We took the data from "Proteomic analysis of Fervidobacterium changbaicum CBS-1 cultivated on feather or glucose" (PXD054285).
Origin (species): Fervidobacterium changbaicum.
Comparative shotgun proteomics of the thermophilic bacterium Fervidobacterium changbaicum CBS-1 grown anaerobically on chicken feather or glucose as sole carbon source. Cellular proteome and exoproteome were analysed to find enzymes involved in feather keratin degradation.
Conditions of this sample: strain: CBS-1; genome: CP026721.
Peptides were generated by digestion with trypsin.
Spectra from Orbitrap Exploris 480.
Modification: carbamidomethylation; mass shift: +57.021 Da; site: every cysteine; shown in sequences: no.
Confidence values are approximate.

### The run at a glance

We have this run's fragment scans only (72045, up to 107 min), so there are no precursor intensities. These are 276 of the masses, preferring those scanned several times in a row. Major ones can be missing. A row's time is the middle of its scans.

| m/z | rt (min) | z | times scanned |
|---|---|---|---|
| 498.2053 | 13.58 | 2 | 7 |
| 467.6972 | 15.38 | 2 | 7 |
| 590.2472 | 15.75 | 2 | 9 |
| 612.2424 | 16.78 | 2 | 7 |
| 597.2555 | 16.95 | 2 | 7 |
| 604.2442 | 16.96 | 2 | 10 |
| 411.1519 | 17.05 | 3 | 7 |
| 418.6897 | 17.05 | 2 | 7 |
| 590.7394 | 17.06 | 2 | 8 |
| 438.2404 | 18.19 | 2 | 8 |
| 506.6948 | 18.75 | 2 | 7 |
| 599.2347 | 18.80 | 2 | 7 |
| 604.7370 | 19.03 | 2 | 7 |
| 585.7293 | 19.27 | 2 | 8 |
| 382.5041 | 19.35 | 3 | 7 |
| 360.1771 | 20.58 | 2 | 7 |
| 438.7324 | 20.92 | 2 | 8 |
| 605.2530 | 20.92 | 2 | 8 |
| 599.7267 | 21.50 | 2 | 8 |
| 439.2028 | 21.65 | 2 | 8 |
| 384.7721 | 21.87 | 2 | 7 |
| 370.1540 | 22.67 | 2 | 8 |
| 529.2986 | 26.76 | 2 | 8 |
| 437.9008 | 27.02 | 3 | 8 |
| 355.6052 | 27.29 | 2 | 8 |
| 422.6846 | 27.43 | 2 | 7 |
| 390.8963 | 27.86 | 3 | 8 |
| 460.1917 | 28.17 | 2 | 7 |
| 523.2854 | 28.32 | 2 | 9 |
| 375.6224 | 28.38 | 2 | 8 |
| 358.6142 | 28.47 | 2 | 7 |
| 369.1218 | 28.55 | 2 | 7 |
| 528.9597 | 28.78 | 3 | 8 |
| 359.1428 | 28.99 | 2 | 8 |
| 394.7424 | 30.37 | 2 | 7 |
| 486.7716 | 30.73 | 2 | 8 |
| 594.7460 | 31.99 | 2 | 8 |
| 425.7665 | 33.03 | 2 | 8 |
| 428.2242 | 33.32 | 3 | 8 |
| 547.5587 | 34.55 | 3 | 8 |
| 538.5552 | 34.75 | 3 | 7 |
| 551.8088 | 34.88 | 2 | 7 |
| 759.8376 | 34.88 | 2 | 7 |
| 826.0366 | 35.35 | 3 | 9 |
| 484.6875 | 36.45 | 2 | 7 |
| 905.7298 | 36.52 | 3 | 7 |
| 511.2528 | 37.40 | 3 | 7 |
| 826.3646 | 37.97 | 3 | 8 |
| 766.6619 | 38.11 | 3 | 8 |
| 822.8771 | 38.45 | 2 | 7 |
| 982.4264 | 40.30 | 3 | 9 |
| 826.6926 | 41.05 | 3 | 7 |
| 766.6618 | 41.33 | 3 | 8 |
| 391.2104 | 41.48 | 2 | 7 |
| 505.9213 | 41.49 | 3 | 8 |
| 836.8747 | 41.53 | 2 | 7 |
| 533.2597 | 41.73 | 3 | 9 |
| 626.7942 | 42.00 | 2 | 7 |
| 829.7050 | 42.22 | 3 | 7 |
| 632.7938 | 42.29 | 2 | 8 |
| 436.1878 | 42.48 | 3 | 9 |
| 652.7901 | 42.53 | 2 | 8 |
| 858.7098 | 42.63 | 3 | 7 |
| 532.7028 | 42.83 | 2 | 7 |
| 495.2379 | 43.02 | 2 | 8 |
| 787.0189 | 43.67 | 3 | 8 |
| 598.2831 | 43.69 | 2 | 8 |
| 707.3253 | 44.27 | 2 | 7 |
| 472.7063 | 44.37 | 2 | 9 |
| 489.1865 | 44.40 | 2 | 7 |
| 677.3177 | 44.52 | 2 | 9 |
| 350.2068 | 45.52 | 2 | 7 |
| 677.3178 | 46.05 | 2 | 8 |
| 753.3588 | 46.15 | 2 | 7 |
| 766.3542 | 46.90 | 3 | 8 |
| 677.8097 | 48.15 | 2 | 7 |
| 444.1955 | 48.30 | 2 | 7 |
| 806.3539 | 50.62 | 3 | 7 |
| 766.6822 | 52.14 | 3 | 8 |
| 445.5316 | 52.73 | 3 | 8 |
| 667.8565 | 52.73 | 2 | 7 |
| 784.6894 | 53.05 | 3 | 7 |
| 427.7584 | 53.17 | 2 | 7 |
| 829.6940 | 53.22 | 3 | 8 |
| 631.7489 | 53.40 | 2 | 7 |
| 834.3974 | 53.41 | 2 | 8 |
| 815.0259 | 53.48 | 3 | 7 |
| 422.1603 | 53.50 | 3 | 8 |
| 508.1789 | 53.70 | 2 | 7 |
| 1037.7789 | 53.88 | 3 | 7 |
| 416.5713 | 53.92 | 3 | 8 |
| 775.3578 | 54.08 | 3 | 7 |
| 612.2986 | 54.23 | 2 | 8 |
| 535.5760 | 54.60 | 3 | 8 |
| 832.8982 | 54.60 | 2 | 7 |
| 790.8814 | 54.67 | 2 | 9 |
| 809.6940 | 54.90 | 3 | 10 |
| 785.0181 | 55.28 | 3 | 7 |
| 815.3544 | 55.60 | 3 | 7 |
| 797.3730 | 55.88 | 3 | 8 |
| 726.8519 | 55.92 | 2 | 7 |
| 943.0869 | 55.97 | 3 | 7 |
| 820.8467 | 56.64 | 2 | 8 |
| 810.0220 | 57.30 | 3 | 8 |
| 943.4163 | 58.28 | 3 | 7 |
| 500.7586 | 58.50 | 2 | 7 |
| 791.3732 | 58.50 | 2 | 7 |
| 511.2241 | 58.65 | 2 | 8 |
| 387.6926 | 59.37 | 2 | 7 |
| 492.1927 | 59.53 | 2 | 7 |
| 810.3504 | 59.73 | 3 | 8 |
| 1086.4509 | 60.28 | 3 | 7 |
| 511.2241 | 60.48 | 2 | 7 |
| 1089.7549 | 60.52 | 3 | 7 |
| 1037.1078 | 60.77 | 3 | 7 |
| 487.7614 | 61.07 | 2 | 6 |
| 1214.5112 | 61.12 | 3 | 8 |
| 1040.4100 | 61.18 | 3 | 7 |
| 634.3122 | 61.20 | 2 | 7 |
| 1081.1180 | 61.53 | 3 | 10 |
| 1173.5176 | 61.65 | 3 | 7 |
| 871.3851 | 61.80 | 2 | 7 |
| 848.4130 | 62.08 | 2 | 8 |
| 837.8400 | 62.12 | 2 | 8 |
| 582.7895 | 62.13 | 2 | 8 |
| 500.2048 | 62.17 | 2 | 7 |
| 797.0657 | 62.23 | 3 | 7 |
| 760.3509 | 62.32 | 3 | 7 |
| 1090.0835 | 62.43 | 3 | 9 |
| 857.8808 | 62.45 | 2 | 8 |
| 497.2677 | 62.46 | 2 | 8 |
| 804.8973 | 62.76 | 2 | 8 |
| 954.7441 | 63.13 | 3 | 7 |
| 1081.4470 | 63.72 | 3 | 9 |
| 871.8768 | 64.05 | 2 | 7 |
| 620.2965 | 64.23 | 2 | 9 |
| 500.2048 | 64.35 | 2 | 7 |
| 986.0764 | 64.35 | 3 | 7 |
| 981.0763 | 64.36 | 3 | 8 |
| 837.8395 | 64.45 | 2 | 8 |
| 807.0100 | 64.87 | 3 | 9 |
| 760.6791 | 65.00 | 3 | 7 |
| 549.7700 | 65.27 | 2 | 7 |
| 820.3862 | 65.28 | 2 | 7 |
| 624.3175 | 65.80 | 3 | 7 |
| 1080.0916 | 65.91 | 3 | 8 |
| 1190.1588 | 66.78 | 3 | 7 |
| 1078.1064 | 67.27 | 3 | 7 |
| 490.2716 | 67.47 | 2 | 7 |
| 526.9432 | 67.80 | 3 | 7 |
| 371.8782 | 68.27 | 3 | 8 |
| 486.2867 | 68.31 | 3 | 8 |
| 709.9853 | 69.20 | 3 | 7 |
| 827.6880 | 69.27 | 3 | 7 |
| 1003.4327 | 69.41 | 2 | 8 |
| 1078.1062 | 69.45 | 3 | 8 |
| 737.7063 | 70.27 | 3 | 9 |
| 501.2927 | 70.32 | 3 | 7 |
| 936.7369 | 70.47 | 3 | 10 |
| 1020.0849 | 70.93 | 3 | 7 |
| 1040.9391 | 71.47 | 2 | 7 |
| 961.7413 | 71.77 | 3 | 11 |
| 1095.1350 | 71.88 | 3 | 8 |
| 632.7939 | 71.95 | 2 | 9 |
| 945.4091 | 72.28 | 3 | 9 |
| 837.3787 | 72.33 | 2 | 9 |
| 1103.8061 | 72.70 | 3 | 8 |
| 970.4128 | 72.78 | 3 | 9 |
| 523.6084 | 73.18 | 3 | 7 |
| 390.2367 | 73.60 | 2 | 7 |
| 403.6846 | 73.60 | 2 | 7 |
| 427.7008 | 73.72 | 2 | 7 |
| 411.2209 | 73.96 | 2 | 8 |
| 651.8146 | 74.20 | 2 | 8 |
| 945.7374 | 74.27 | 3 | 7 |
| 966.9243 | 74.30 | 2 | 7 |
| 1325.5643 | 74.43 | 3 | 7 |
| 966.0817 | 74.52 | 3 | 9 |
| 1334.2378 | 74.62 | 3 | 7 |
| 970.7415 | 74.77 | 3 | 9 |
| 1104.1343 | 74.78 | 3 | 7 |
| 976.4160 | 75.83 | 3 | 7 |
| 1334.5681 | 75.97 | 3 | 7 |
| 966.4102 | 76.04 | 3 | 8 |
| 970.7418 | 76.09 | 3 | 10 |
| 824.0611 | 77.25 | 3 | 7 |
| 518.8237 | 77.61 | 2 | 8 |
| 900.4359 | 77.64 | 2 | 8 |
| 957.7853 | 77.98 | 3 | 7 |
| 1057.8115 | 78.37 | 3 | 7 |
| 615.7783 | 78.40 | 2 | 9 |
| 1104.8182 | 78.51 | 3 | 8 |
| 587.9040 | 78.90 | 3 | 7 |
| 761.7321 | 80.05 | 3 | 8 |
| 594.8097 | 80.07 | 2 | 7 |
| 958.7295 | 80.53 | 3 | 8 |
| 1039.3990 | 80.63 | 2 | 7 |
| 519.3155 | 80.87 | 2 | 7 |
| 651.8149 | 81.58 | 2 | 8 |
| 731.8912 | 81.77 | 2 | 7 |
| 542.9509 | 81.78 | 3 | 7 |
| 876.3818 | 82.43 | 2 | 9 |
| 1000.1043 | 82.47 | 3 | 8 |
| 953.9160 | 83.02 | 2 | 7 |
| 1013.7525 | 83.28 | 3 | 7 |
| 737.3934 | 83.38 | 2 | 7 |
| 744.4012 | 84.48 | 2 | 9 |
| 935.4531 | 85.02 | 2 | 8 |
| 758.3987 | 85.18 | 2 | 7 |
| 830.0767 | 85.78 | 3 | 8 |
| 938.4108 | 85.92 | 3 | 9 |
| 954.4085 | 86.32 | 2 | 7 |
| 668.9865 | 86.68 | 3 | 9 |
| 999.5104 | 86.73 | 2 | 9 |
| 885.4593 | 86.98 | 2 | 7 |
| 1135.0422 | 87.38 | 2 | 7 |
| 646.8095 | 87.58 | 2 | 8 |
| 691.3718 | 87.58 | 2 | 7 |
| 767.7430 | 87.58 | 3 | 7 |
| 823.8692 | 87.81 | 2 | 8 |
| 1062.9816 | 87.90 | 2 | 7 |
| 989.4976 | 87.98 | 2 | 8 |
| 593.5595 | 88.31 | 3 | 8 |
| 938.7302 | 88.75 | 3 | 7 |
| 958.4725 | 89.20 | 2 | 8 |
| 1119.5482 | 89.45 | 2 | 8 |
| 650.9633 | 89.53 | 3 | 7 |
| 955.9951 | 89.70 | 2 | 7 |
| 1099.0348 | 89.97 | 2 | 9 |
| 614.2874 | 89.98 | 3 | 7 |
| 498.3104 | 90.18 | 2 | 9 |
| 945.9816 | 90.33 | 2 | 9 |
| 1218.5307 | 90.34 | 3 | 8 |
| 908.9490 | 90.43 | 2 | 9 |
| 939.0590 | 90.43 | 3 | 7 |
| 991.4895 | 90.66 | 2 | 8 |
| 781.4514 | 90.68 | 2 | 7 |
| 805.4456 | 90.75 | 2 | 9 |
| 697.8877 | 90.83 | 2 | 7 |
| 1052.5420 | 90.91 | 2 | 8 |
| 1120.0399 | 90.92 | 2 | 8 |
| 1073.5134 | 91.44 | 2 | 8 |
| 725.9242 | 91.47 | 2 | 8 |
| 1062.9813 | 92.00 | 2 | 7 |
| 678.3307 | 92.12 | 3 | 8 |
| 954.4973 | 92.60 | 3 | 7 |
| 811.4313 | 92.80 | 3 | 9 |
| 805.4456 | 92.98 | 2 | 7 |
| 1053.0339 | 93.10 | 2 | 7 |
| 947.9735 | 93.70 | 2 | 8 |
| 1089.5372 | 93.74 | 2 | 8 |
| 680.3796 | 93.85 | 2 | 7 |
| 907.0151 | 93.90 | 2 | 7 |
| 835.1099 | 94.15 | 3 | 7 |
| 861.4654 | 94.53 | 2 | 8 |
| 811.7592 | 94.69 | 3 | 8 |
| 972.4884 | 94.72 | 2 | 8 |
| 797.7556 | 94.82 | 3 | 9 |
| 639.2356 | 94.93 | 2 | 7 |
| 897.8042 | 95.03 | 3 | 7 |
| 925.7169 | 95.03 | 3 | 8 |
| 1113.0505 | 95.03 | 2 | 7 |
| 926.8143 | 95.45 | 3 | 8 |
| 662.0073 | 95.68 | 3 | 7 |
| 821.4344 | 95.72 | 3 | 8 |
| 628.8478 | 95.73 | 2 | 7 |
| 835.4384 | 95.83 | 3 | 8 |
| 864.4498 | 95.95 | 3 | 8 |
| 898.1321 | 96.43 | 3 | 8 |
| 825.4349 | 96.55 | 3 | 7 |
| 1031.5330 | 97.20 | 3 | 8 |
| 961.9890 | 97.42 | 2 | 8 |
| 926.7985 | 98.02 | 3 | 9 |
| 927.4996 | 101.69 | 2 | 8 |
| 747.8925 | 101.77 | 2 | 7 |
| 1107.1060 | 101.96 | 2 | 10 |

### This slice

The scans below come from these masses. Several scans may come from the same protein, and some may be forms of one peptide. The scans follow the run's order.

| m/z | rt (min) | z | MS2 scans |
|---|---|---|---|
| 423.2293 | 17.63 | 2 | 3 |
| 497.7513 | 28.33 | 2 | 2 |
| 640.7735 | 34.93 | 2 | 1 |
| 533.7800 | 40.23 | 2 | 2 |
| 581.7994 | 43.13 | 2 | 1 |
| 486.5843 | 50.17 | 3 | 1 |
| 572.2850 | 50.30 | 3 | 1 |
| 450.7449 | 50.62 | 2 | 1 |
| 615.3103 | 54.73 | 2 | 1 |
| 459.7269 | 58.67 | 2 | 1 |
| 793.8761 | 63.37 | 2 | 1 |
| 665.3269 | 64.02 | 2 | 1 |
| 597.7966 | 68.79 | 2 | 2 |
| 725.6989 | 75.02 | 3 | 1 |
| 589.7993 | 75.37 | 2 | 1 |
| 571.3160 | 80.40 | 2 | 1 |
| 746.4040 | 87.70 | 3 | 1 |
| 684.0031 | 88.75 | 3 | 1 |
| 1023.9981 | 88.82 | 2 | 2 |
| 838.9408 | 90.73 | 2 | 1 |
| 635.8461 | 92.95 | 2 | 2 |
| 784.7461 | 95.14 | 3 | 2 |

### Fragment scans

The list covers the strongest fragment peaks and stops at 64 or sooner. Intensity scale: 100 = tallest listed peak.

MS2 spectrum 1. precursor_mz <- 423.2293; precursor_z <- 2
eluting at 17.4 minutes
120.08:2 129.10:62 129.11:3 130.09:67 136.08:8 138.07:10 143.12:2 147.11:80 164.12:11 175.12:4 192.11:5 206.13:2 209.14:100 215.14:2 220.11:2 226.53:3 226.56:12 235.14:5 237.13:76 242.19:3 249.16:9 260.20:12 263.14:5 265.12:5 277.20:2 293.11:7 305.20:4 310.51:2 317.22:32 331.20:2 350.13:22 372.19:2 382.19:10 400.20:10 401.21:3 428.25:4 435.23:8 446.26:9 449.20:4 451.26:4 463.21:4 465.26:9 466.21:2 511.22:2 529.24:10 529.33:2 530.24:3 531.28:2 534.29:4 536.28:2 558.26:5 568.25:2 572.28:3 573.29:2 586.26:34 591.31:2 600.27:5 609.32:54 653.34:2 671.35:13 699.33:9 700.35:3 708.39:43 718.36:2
Assignments:
- y1-H2O, 129.10
- y1-NH3, 130.09
- immonium Y, 136.08
- y1, 147.11
- a2, 209.14
- internal VY-CO, 235.14
- b2, 237.13
- y2-H2O, 242.19
- y2, 260.20
- internal VY, 263.14
- b4++, 265.12
- internal YE, 293.11
- y3, 317.22
- internal YEG, 350.13
- b3-H2O, 382.19
- b3, 400.20
- y4-H2O, 428.25
- y4, 446.26
- internal VYEG, 449.20
- internal YEGL, 463.21
- b4, 529.24
- a5, 558.26
- b5-H2O, 568.25
- b5, 586.26
- y5-H2O, 591.31
- y5, 609.32
- y6, 708.39
Leading candidate: HVYEGLK (near certain)
Source protein: Peptide ABC transporter substrate-binding protein (CBS1_00730, A0ABX5QPV6)

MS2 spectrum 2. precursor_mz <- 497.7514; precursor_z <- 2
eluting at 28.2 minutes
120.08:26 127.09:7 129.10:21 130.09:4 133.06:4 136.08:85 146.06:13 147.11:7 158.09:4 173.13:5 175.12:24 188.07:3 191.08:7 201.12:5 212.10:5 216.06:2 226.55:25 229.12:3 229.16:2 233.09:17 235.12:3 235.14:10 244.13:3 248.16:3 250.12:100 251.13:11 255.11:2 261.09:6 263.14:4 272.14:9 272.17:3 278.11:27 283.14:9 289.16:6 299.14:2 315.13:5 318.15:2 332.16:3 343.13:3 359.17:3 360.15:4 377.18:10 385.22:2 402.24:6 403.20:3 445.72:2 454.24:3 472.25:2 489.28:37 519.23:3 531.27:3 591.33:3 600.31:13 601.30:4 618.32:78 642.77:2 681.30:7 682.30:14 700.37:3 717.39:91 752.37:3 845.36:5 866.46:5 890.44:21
Assignments:
- immonium Y, 136.08
- y1-NH3, 158.09
- internal SI-CO, 173.13
- y1, 175.12
- internal SI, 201.12
- internal VE, 229.12
- internal YV-CO, 235.14
- a2, 250.12
- b2-NH3, 261.09
- internal YV, 263.14
- y2-NH3, 272.14
- b2, 278.11
- y2, 289.16
- b3-H2O, 359.17
- b3-NH3, 360.15
- b3, 377.18
- y3-NH3, 385.22
- y3, 402.24
- y4-NH3, 472.25
- y4, 489.28
- y5-H2O, 600.31
- y5, 618.32
- y6-NH3, 700.37
- y6, 717.39
Leading candidate: NYVESINR (near certain)
Source protein: Peptide ABC transporter substrate-binding protein (CBS1_00730, A0ABX5QPV6)

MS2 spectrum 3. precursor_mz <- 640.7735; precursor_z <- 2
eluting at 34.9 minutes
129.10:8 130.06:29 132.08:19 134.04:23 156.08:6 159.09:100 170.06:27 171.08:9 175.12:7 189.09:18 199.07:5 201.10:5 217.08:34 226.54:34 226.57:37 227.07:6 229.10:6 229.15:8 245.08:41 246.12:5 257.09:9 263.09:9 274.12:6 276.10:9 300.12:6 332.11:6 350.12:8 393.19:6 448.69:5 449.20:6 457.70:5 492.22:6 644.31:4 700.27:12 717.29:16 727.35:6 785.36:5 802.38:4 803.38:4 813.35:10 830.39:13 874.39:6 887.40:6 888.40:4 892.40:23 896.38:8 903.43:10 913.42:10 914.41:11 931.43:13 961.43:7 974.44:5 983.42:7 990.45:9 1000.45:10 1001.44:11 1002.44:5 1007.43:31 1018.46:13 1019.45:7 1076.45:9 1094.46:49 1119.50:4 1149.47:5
Assignments:
- y1, 134.04
- immonium W, 159.09
- internal TS-H2O, 171.08
- internal TS, 189.09
- internal SE-H2O, 199.07
- internal SE, 217.08
- y2-H2O, 245.08
- a2, 246.12
- y2, 263.09
- b2, 274.12
- y3-H2O, 332.11
- y3, 350.12
- b8-NH3++, 457.70
- b6-NH3, 700.27
- b6, 717.29
- a7, 802.38
- a7 M+1, 803.38
- b7-NH3, 813.35
- b7, 830.39
- y8-H2O, 874.39
- y8, 892.40
- a8, 903.43
- b8-H2O, 913.42
- b8-NH3, 914.41
- b8, 931.43
- b9-H2O, 1000.45
- b9-NH3, 1001.44
- y9, 1007.43
- b9, 1018.46
- y10-H2O, 1076.45
- y10, 1094.46
Leading candidate: WSDGRDITSED (near certain)
Source protein: Peptide ABC transporter substrate-binding protein (CBS1_00730, A0ABX5QPV6)

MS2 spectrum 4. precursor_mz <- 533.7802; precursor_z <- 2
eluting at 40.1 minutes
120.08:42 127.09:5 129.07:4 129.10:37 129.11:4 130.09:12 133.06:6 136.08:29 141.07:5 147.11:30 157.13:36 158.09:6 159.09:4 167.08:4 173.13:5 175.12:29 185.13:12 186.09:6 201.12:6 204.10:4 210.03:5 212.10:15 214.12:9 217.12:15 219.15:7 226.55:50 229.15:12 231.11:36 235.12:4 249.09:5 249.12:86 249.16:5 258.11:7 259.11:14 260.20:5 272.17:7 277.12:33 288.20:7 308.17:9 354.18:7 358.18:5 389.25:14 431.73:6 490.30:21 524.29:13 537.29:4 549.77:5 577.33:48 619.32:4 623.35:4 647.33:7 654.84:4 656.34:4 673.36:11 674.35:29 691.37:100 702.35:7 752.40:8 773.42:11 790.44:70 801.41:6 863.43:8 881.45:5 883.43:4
Assignments:
- immonium F, 120.08
- immonium R, 129.11
- y1-NH3, 158.09
- y1, 175.12
- internal VN, 214.12
- a2, 249.12
- b2-H2O, 259.11
- b2, 277.12
- y2, 288.20
- b3-H2O, 358.18
- y3, 389.25
- y4, 490.30
- y5, 577.33
- y6-H2O, 673.36
- y6-NH3, 674.35
- y6, 691.37
- y7-NH3, 773.42
- y7, 790.44
Leading candidate: EFVNSTTLR (near certain)
Source protein: Peptide ABC transporter substrate-binding protein (CBS1_00730, A0ABX5QPV6)

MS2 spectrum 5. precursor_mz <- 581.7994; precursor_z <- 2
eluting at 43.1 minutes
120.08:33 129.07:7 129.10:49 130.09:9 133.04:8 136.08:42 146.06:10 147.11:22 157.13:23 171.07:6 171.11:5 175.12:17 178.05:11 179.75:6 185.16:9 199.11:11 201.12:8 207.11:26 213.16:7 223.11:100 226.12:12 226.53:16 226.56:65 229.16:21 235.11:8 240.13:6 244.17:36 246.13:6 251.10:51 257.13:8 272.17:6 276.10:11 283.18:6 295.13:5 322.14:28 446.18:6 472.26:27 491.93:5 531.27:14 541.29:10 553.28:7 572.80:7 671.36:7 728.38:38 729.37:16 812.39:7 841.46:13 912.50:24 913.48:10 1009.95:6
Assignments:
- internal GA, 129.07
- y1-H2O, 129.10
- y1-NH3, 130.09
- immonium Y, 136.08
- y1, 147.11
- internal LG, 171.11
- internal YA-CO, 207.11
- a2, 223.11
- internal QP, 226.12
- internal YA, 235.11
- y2, 244.17
- b2, 251.10
- internal GAQ, 257.13
- b3, 322.14
- y4, 472.26
- y6, 671.36
- y7, 728.38
- y8, 841.46
- y9, 912.50
Leading candidate: SYALGAQPMPK (near certain)
Source protein: Peptide ABC transporter substrate-binding protein (CBS1_00730, A0ABX5QPV6)

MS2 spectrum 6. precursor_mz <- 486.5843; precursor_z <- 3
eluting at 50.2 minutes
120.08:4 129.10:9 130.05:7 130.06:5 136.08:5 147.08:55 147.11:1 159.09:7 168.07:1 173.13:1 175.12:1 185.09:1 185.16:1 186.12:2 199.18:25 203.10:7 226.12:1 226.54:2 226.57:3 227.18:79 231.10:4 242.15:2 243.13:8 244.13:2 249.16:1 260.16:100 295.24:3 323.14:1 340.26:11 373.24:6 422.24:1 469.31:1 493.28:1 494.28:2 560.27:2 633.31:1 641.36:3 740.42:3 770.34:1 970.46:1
Assignments:
- immonium W, 159.09
- y2-H2O, 185.09
- y2, 203.10
- b4, 469.31
- y5, 560.27
- b6, 641.36
Leading candidate: KINIGDWANDKPS (likely)
Source protein: Peptide ABC transporter substrate-binding protein (CBS1_00730, A0ABX5QPV6), if the peptide is right

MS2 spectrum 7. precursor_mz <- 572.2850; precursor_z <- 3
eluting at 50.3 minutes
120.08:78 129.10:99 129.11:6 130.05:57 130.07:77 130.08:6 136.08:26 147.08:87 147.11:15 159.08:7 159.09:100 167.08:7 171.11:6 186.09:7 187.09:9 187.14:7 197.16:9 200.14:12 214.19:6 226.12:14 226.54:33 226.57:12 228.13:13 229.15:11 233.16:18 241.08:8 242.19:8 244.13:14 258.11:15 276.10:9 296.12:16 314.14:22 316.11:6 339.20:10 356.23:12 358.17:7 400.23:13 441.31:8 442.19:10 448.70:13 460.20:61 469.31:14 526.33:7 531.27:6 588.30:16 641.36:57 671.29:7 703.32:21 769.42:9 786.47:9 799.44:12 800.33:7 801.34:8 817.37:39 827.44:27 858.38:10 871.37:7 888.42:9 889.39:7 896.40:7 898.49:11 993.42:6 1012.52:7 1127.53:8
Assignments:
- y1-NH3, 130.05
- y1, 147.08
- immonium W, 159.09
- internal IG, 171.11
- internal AN, 186.09
- internal IN-CO, 200.14
- a2, 214.19
- internal IN, 228.13
- b2, 242.19
- internal DK, 244.13
- y2-H2O, 258.11
- internal PSE-H2O, 296.12
- internal PSE, 314.14
- b3-NH3, 339.20
- b3, 356.23
- a4, 441.31
- y4-H2O, 442.19
- y4, 460.20
- b4, 469.31
- b5, 526.33
- y5, 588.30
- b6, 641.36
- y6, 703.32
- y7-NH3, 800.33
- y7, 817.37
- b7, 827.44
- y8-NH3, 871.37
- b8, 898.49
- b9, 1012.52
Leading candidate: KINIGDWANDKPSEQ (near certain)
Source protein: Peptide ABC transporter substrate-binding protein (CBS1_00730, A0ABX5QPV6)

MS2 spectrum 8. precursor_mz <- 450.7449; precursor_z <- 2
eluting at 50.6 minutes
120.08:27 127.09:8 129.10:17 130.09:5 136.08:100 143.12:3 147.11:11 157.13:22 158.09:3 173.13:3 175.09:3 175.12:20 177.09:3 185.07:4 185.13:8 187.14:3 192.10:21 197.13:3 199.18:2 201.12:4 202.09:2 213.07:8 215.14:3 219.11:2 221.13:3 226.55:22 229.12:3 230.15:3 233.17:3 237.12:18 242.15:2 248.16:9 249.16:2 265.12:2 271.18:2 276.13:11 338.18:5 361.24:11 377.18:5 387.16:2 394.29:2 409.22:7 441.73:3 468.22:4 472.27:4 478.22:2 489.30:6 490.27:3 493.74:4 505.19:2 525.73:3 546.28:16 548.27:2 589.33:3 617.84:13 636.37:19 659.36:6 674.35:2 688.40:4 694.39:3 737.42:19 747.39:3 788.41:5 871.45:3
Assignments:
- immonium F, 120.08
- y1-H2O, 129.10
- y1-NH3, 130.09
- immonium Y, 136.08
- y1, 147.11
- internal LT-CO, 187.14
- internal LT-H2O, 197.13
- internal LT, 215.14
- y2-H2O, 230.15
- a2, 237.12
- internal QL, 242.15
- y2, 248.16
- b2, 265.12
- internal FQ, 276.13
- y3, 361.24
- internal TFQ, 377.18
- y4-NH3, 472.27
- y4, 489.30
- internal TFQL, 490.27
- y5, 636.37
- y6, 737.42
Leading candidate: YTFQLTK (near certain)
Source protein: Peptide ABC transporter substrate-binding protein (CBS1_00730, A0ABX5QPV6)

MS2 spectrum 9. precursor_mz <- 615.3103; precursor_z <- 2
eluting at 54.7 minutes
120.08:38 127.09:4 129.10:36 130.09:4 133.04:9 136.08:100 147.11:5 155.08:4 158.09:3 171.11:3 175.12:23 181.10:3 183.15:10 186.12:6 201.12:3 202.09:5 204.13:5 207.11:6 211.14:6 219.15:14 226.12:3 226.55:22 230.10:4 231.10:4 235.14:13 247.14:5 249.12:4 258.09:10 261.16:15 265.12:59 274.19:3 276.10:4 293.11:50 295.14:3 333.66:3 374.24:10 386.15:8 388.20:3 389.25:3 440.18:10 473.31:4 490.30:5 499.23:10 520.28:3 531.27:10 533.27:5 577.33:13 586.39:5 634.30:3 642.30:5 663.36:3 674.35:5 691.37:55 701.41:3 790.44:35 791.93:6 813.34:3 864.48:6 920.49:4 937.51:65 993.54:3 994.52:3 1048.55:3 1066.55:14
Relative to scan 4, the neutral mass is about 163.06 Da heavier. Shared peaks include that scan's y1, y3, y4, y5, y6 and y7. Moved by the same mass: that scan's b2 to 440.18 (b3 here).
Assignments:
- immonium F, 120.08
- immonium Y, 136.08
- y1-NH3, 158.09
- y1, 175.12
- internal FV-CO, 219.15
- internal FV, 247.14
- a2, 265.12
- b2, 293.11
- y3, 389.25
- b3, 440.18
- y4, 490.30
- y5, 577.33
- y6-NH3, 674.35
- y6, 691.37
- y7, 790.44
- y8, 937.51
- y9-H2O, 1048.55
- y9, 1066.55
Leading candidate: YEFVNSTTLR (near certain)
Source protein: Peptide ABC transporter substrate-binding protein (CBS1_00730, A0ABX5QPV6)
Probable second peptide in the scan: VYKEFGKEYDIVIGGK/3 at m/z 615.67, with y1 147.11, y2 204.13, y3 261.16, y4 374.24, y5 473.31, b4 520.28, y6 586.39, y8 864.48

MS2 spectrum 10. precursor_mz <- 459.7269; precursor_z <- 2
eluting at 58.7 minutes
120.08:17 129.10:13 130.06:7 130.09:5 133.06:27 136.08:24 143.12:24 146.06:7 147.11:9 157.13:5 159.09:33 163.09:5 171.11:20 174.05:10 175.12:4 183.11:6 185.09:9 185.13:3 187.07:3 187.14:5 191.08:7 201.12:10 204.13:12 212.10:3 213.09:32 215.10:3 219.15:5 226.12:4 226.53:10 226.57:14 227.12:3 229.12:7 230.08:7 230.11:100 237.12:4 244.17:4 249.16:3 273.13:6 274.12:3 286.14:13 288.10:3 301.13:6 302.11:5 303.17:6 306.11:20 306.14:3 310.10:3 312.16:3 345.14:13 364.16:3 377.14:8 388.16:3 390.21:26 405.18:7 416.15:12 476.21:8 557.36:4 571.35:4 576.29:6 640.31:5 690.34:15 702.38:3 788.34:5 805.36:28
Assignments:
- y1-H2O, 129.10
- y1-NH3, 130.09
- y1, 147.11
- immonium W, 159.09
- a2, 201.12
- y2, 204.13
- b2, 229.12
- y3, 390.21
- internal DNW, 416.15
- y4, 576.29
- y5, 690.34
- y6, 805.36
Leading candidate: IDNWWGK (near certain)
Source protein: Peptide ABC transporter substrate-binding protein (CBS1_00730, A0ABX5QPV6)

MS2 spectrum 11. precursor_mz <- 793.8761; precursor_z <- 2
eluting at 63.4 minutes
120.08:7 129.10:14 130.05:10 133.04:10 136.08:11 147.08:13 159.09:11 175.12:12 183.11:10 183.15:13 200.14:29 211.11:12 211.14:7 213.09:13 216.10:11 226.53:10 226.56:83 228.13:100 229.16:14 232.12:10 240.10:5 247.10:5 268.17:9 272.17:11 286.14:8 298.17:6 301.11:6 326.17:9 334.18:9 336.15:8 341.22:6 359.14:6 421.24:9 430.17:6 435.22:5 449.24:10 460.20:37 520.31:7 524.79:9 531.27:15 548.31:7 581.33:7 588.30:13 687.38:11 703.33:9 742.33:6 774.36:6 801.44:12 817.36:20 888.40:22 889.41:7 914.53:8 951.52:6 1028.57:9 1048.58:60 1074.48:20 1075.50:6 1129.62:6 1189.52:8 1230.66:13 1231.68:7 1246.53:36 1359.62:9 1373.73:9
Against scan 7, this peptide measures about 128.10 Da lighter. Shared peaks include that scan's y1, y4, y5, y6 and y7. Moved by the same mass: that scan's b3 to 228.13 (b2 here), b4 to 341.22 (b3 here).
Assignments:
- y1-NH3, 130.05
- y1, 147.08
- immonium W, 159.09
- a2, 200.14
- b2-NH3, 211.11
- b2, 228.13
- internal IGD, 286.14
- b3, 341.22
- internal GDW, 359.14
- internal GDWA, 430.17
- y4, 460.20
- y5, 588.30
- y6, 703.33
- y7, 817.36
- y8, 888.40
- y9, 1074.48
- y10, 1189.52
- y11, 1246.53
- y12, 1359.62
Leading candidate: INIGDWANDKPSEQ (near certain)
Source protein: Peptide ABC transporter substrate-binding protein (CBS1_00730, A0ABX5QPV6)

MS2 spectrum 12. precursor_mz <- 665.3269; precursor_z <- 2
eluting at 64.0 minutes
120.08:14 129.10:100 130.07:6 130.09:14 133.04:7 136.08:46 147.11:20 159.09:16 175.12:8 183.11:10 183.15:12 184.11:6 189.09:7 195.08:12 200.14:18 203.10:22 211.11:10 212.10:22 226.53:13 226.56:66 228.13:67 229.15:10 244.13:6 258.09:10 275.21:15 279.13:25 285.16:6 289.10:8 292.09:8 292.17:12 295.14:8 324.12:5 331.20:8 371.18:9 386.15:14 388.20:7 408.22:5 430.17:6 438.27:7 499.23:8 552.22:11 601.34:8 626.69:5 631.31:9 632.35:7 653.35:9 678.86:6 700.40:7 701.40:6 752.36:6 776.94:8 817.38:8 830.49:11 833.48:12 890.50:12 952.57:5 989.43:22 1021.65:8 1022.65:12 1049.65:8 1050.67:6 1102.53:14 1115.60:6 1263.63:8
Compared with scan 11, this peptide measures about 257.10 Da lighter. Recurring here: scan 11's b2. Moved by the same mass: that scan's y4 to 203.10 (y2 here), y5 to 331.20 (y3 here), y8 to 631.31 (y6 here), y9 to 817.38 (y7 here), y11 to 989.43 (y9 here).
Assignments:
- immonium W, 159.09
- a2, 200.14
- y2, 203.10
- b2-NH3, 211.11
- b2, 228.13
- internal NIG, 285.16
- y3, 331.20
- y6, 631.31
- b7-H2O, 752.36
- y7, 817.38
- y9, 989.43
- y10, 1102.53
Leading candidate: INIGDWANDKPS (near certain)
Source protein: Peptide ABC transporter substrate-binding protein (CBS1_00730, A0ABX5QPV6)

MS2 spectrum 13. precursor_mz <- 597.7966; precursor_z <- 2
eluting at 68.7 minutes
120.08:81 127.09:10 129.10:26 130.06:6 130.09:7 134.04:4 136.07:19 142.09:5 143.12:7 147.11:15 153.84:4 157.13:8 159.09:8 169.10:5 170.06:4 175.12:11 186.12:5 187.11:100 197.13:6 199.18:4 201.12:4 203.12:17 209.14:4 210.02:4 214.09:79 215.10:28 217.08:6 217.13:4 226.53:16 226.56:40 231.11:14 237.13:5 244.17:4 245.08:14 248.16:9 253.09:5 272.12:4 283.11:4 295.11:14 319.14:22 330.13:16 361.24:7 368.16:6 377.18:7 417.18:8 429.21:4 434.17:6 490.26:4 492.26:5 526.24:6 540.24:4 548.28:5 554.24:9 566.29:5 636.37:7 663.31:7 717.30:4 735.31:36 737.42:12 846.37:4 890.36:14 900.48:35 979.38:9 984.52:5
Relative to scan 8, the neutral mass is about 294.10 Da heavier. The peaks in common include scan 8's y1, y2, y3, y5 and y6.
Assignments:
- immonium F, 120.08
- y1-H2O, 129.10
- y1-NH3, 130.09
- immonium Y, 136.07
- y1, 147.11
- b2-CH4SO, 231.11
- y2, 248.16
- b2, 295.11
- y3, 361.24
- internal TFQ, 377.18
- internal YTFQ, 540.24
- y5, 636.37
- y6, 737.42
- y7, 900.48
Leading candidate: FM[Oxidation]YTFQLTK (near certain)
Source protein: Peptide ABC transporter substrate-binding protein (CBS1_00730, A0ABX5QPV6)

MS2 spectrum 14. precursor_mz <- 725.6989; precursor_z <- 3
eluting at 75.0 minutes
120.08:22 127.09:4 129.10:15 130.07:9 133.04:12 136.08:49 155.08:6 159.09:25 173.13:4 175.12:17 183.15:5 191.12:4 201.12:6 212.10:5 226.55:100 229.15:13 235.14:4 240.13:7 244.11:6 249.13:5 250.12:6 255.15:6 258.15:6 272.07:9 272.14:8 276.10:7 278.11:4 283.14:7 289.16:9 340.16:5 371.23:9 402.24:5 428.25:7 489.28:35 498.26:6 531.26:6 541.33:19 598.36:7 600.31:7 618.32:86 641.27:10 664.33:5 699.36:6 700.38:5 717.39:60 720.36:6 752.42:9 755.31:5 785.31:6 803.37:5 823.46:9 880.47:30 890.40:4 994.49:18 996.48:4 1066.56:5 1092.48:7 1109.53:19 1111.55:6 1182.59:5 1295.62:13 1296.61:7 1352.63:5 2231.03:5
Relative to scan 2, this peptide measures about 1180.59 Da heavier. Shared peaks include that scan's y1, y2, y3, y4, y5 and y6.
Assignments:
- internal GP-CO, 127.09
- immonium Y, 136.08
- internal GP, 155.08
- immonium W, 159.09
- internal SI-CO, 173.13
- y1, 175.12
- internal SI, 201.12
- internal GPG, 212.10
- b2-H2O, 240.13
- internal GW, 244.11
- internal NY-CO, 250.12
- b2, 258.15
- y2-NH3, 272.14
- internal NY, 278.11
- internal GPGA, 283.14
- y2, 289.16
- b3, 371.23
- y3, 402.24
- b4, 428.25
- y4, 489.28
- b5, 541.33
- b6, 598.36
- y5-H2O, 600.31
- y5, 618.32
- y6-NH3, 700.38
- y6, 717.39
- b8, 752.42
- b9, 823.46
- b10, 880.47
- y8, 994.49
- b11, 1066.56
- y9-NH3, 1092.48
- y9, 1109.53
- b13, 1295.62
- y11, 1352.63
Leading candidate: KELGIGPGAGWDNYVESINR (near certain)
Source protein: Peptide ABC transporter substrate-binding protein (CBS1_00730, A0ABX5QPV6)

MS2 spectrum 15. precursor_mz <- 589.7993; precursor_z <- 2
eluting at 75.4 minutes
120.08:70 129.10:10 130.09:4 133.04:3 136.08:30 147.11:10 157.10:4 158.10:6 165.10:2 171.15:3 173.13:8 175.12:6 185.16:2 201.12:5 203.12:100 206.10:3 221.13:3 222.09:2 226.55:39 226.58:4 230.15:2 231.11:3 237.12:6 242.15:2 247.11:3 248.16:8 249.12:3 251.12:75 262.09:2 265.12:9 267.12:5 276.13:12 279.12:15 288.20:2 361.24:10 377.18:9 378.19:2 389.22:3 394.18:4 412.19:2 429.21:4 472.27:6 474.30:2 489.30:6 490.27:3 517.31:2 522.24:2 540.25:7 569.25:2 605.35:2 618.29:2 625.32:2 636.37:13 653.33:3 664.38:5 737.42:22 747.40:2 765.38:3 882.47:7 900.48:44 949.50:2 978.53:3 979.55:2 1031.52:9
Relative to scan 13, the neutral mass is about 15.99 Da lighter. The peaks in common include that scan's y1, y2, y3, y5, y6 and y7. Shifted by that mass: that scan's b2 to 279.12.
Assignments:
- immonium F, 120.08
- y1-H2O, 129.10
- y1-NH3, 130.09
- immonium Y, 136.08
- y1, 147.11
- internal TF-CO, 221.13
- y2-H2O, 230.15
- internal TF-H2O, 231.11
- internal YT-CO, 237.12
- internal QL, 242.15
- internal YT-H2O, 247.11
- y2, 248.16
- internal TF, 249.12
- a2, 251.12
- internal YT, 265.12
- internal FQ, 276.13
- b2, 279.12
- y3, 361.24
- internal TFQ, 377.18
- internal FQL, 389.22
- internal YTF-H2O, 394.18
- internal YTF, 412.19
- y4-NH3, 472.27
- y4, 489.30
- internal TFQL, 490.27
- internal YTFQ, 540.25
- y5, 636.37
- y6, 737.42
- y7-H2O, 882.47
- y7, 900.48
- y8, 1031.52
Leading candidate: FMYTFQLTK (near certain)
Source protein: Peptide ABC transporter substrate-binding protein (CBS1_00730, A0ABX5QPV6)

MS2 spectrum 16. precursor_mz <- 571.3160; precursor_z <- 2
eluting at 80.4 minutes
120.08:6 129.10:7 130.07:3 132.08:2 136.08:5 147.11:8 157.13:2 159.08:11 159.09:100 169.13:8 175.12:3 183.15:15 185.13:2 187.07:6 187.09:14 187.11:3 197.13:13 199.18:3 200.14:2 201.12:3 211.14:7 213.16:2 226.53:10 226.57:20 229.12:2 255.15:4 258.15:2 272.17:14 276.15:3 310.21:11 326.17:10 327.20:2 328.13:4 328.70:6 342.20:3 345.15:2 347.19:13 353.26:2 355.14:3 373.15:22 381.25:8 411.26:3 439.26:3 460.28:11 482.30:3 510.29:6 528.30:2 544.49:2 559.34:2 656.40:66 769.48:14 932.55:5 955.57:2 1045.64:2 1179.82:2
Assignments:
- y1-H2O, 129.10
- y1, 147.11
- internal IA-CO, 157.13
- a2, 159.08
- immonium W, 159.09
- internal PV-CO, 169.13
- internal IP-CO, 183.15
- internal IA, 185.13
- b2, 187.07
- internal PV, 197.13
- internal IP, 211.14
- internal VI, 213.16
- y2-H2O, 258.15
- y2, 276.15
- internal IPV, 310.21
- y6++, 328.70
- a3, 345.15
- y3, 347.19
- b3-H2O, 355.14
- b3, 373.15
- internal PVIA, 381.25
- y4, 460.28
- internal PVIAE, 510.29
- y5, 559.34
- y6, 656.40
- y7, 769.48
- y8, 955.57
Leading candidate: DAWIPVIAEK (near certain)
Source protein: Peptide ABC transporter substrate-binding protein (CBS1_00730, A0ABX5QPV6)

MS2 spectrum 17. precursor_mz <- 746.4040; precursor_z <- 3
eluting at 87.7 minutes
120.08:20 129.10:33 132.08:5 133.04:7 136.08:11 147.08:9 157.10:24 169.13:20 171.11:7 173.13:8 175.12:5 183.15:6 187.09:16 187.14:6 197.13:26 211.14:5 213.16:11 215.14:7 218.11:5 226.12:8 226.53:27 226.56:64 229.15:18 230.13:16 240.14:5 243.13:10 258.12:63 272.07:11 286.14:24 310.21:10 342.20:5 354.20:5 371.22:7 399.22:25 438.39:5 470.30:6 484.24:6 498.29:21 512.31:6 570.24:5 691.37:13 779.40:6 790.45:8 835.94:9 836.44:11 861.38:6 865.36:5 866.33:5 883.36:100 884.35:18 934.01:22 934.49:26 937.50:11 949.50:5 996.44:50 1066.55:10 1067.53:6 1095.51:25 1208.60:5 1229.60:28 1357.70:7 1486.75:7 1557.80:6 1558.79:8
Relative to scan 9, the neutral mass is about 1007.58 Da heavier. Recurring here: scan 9's y1, y6, y7, y8 and y9.
Assignments:
- immonium F, 120.08
- immonium Y, 136.08
- y1, 175.12
- a2, 230.13
- b2, 258.12
- internal IPV, 310.21
- y6, 691.37
- y13++, 779.40
- y7, 790.45
- y14++, 835.94
- y14++ M+1, 836.44
- y16++, 934.01
- y8, 937.50
- y9, 1066.55
- y10, 1229.60
- y11, 1357.70
- y12, 1486.75
- y13, 1557.80
- y13 M+1, 1558.79
Leading candidate: AWIPVIAEKYEFVNSTTLR (near certain)
Source protein: Peptide ABC transporter substrate-binding protein (CBS1_00730, A0ABX5QPV6)

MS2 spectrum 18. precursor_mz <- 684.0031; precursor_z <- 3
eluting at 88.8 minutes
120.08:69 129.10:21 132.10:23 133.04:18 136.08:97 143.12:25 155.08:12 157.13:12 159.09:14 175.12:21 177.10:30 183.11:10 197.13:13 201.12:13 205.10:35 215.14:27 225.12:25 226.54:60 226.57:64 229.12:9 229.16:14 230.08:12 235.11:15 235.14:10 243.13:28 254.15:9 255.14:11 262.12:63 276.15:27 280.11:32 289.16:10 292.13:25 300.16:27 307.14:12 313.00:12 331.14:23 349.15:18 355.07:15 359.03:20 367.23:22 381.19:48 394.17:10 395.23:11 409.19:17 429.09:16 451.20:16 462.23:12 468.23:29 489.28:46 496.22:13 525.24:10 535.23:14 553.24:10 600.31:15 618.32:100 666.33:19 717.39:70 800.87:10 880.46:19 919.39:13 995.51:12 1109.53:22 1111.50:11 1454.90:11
Assignments:
- immonium Y, 136.08
- immonium W, 159.09
- y1, 175.12
- a2, 215.14
- b2-H2O, 225.12
- b2, 243.13
- y2, 289.16
- b3, 300.16
- b4-H2O, 395.23
- y4, 489.28
- y5-H2O, 600.31
- y5, 618.32
- y6, 717.39
- y7, 880.46
- y9, 1109.53
Leading candidate: ELGIGPGAGWDNYVESINR as its M+3 isotope (near certain)
Source protein: Peptide ABC transporter substrate-binding protein (CBS1_00730, A0ABX5QPV6)

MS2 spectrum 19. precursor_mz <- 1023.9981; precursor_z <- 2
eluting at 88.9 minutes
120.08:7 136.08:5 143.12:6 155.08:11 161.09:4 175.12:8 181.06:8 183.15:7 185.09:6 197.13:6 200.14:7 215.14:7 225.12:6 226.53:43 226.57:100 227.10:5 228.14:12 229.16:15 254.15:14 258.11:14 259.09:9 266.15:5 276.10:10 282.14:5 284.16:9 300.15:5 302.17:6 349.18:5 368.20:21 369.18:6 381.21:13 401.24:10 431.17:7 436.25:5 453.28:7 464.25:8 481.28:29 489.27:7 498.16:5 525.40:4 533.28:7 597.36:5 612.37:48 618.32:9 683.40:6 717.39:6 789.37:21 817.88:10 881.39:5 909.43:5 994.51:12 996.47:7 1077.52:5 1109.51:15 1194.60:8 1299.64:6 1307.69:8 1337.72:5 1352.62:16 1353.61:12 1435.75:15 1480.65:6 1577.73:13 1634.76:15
Relative to scan 14, this peptide measures about 128.09 Da lighter. Recurring here: that scan's y1, y4, y5, y6, y8, y9 and y11. Shifted by that mass: that scan's b4 to 300.15 (b3 here).
Assignments:
- immonium Y, 136.08
- y1, 175.12
- a2, 215.14
- b2-H2O, 225.12
- internal GIG, 228.14
- b3-H2O, 282.14
- b3, 300.15
- y4, 489.27
- y5, 618.32
- y6, 717.39
- y14++, 789.37
- y15++, 817.88
- y8, 994.51
- y9, 1109.51
- y11, 1352.62
- y14, 1577.73
- y15, 1634.76
Leading candidate: ELGIGPGAGWDNYVESINR (near certain)
Source protein: Peptide ABC transporter substrate-binding protein (CBS1_00730, A0ABX5QPV6)

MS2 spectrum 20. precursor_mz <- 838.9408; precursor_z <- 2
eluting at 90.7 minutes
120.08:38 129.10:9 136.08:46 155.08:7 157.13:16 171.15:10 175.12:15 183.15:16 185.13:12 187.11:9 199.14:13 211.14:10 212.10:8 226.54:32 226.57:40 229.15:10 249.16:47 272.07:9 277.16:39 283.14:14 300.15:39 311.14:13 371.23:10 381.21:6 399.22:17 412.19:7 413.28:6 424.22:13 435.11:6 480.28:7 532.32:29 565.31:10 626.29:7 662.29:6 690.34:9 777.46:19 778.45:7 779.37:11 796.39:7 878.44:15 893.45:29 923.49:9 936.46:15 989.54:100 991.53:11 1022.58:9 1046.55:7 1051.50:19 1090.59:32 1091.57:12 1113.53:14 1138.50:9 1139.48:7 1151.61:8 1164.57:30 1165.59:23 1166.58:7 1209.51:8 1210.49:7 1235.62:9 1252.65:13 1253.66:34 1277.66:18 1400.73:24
Assignments:
- immonium F, 120.08
- immonium Y, 136.08
- y1, 175.12
- a2, 249.16
- b2, 277.16
- internal FYT, 412.19
- b3, 424.22
- y4, 565.31
- y6, 777.46
- y8, 989.54
- y9, 1090.59
- y10, 1253.66
- y11, 1400.73
Leading candidate: IYFYTPDIVVYQR (near certain)
Source protein: Peptide ABC transporter substrate-binding protein (CBS1_00730, A0ABX5QPV6)

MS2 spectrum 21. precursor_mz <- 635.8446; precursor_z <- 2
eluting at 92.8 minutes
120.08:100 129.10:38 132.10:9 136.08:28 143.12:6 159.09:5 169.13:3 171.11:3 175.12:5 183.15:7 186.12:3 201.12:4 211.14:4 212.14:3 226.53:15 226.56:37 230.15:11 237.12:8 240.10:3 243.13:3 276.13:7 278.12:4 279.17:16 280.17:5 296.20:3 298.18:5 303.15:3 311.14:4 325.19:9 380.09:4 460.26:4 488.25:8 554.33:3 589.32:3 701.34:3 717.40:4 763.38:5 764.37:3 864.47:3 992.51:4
Assignments:
- immonium F, 120.08
- y1, 132.10
- immonium Y, 136.08
- internal PL-CO, 183.15
- internal PL, 211.14
- b2-H2O, 212.14
- b2, 230.15
- internal FQ, 276.13
- internal NY, 278.12
- y2, 279.17
- internal YF, 311.14
- internal PLN, 325.19
- b8-NH3++, 488.25
- b5, 554.33
- b6, 717.40
- internal PLNYFQ, 763.38
- b7, 864.47
Leading candidate: TKPLNYFQFL (near certain)
Source protein: Peptide ABC transporter substrate-binding protein (CBS1_00730, A0ABX5QPV6)

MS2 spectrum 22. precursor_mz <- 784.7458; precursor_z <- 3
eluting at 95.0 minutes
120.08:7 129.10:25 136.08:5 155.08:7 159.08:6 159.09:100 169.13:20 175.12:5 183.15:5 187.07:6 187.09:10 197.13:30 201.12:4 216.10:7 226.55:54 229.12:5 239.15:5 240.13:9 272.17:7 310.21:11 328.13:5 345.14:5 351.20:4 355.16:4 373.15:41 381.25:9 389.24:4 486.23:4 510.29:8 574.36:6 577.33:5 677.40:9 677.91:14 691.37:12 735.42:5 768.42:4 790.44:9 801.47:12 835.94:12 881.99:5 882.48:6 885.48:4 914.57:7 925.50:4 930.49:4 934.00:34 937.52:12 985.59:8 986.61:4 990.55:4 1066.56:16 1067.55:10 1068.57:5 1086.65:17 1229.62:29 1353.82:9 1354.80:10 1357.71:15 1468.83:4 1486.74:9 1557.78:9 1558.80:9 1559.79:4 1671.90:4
Compared with scan 17, this peptide measures about 115.03 Da heavier. Recurring here: that scan's y8, y9, y10, y11, y12, y13, y14++ and y16++. Moved by the same mass: that scan's b2 to 373.15 (b3 here).
Assignments:
- immonium F, 120.08
- immonium Y, 136.08
- a2, 159.08
- immonium W, 159.09
- internal PV-CO, 169.13
- y1, 175.12
- b2, 187.07
- internal PV, 197.13
- internal IPV, 310.21
- b3, 373.15
- internal PVIA, 381.25
- b4, 486.23
- internal PVIAE, 510.29
- y5, 577.33
- y6, 691.37
- y7, 790.44
- y14++, 835.94
- y15++, 885.48
- y16-NH3++, 925.50
- y16++, 934.00
- y8, 937.52
- y17++, 990.55
- y9, 1066.56
- y10, 1229.62
- y11, 1357.71
- y12, 1486.74
- y13, 1557.78
Leading candidate: DAWIPVIAEKYEFVNSTTLR (near certain)
Source protein: Peptide ABC transporter substrate-binding protein (CBS1_00730, A0ABX5QPV6)

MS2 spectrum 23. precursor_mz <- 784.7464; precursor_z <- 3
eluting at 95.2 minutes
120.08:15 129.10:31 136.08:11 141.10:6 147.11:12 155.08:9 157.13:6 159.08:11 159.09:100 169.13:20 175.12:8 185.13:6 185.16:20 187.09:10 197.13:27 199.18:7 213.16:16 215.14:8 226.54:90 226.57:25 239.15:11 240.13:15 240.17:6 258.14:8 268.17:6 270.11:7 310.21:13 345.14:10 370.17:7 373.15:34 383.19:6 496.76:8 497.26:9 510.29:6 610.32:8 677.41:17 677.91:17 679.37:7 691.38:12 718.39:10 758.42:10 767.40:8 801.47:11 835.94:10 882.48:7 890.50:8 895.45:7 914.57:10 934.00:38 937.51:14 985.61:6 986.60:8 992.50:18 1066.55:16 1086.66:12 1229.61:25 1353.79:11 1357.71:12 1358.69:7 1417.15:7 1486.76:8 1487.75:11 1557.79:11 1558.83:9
Same precursor as scan 22 and at about the same time. Recurring here: scan 22's y8, y9, y10, y11, y12, y13, y14++ and y16++.
Assignments:
- immonium F, 120.08
- immonium Y, 136.08
- a2, 159.08
- immonium W, 159.09
- y1, 175.12
- internal IPV, 310.21
- b3, 373.15
- internal PVIAE, 510.29
- y6, 691.38
- y14++, 835.94
- y16++, 934.00
- y8, 937.51
- y9, 1066.55
- y10, 1229.61
- y11, 1357.71
- y12, 1486.76
- y13, 1557.79
Leading candidate: DAWIPVIAEKYEFVNSTTLR (near certain)
Source protein: Peptide ABC transporter substrate-binding protein (CBS1_00730, A0ABX5QPV6)

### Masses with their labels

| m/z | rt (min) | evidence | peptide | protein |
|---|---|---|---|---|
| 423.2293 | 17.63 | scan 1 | HVYEGLK | Peptide ABC transporter substrate-binding protein (A0ABX5QPV6) |
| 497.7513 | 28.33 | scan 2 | NYVESINR | Peptide ABC transporter substrate-binding protein (A0ABX5QPV6) |
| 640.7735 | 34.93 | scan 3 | WSDGRDITSED | Peptide ABC transporter substrate-binding protein (A0ABX5QPV6) |
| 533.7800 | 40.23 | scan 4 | EFVNSTTLR | Peptide ABC transporter substrate-binding protein (A0ABX5QPV6) |
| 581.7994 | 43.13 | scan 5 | SYALGAQPMPK | Peptide ABC transporter substrate-binding protein (A0ABX5QPV6) |
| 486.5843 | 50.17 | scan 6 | KINIGDWANDKPS (uncertain) | Peptide ABC transporter substrate-binding protein (A0ABX5QPV6), if the peptide is right |
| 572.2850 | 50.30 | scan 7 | KINIGDWANDKPSEQ | Peptide ABC transporter substrate-binding protein (A0ABX5QPV6) |
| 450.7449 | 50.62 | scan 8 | YTFQLTK | Peptide ABC transporter substrate-binding protein (A0ABX5QPV6) |
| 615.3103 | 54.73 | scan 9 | YEFVNSTTLR | Peptide ABC transporter substrate-binding protein (A0ABX5QPV6) |
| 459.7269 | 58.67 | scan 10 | IDNWWGK | Peptide ABC transporter substrate-binding protein (A0ABX5QPV6) |
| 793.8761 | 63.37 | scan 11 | INIGDWANDKPSEQ | Peptide ABC transporter substrate-binding protein (A0ABX5QPV6) |
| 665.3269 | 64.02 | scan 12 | INIGDWANDKPS | Peptide ABC transporter substrate-binding protein (A0ABX5QPV6) |
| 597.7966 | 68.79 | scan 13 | FM[Oxidation]YTFQLTK | Peptide ABC transporter substrate-binding protein (A0ABX5QPV6) |
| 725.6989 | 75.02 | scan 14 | KELGIGPGAGWDNYVESINR | Peptide ABC transporter substrate-binding protein (A0ABX5QPV6) |
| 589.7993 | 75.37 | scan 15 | FMYTFQLTK | Peptide ABC transporter substrate-binding protein (A0ABX5QPV6) |
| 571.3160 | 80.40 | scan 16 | DAWIPVIAEK | Peptide ABC transporter substrate-binding protein (A0ABX5QPV6) |
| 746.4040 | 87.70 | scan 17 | AWIPVIAEKYEFVNSTTLR | Peptide ABC transporter substrate-binding protein (A0ABX5QPV6) |
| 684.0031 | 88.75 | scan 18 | ELGIGPGAGWDNYVESINR as its M+3 isotope | Peptide ABC transporter substrate-binding protein (A0ABX5QPV6) |
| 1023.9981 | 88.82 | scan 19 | ELGIGPGAGWDNYVESINR | Peptide ABC transporter substrate-binding protein (A0ABX5QPV6) |
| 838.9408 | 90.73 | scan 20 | IYFYTPDIVVYQR | Peptide ABC transporter substrate-binding protein (A0ABX5QPV6) |
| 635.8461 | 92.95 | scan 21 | TKPLNYFQFL | Peptide ABC transporter substrate-binding protein (A0ABX5QPV6) |
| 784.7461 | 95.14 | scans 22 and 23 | DAWIPVIAEKYEFVNSTTLR | Peptide ABC transporter substrate-binding protein (A0ABX5QPV6) |

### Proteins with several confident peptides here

- Scans 1, 2, 3, 4, 5, 7, 8, 9, 10, 11, 12, 13, 14, 15, 16, 17, 18, 19, 20, 21, 22 and 23: 19 peptides of Peptide ABC transporter substrate-binding protein (CBS1_00730, A0ABX5QPV6). These scans cover residues 69-88, 97-135, 147-174, 177-191 and 199-218 of its 604 residues. Scan 6 may belong here too.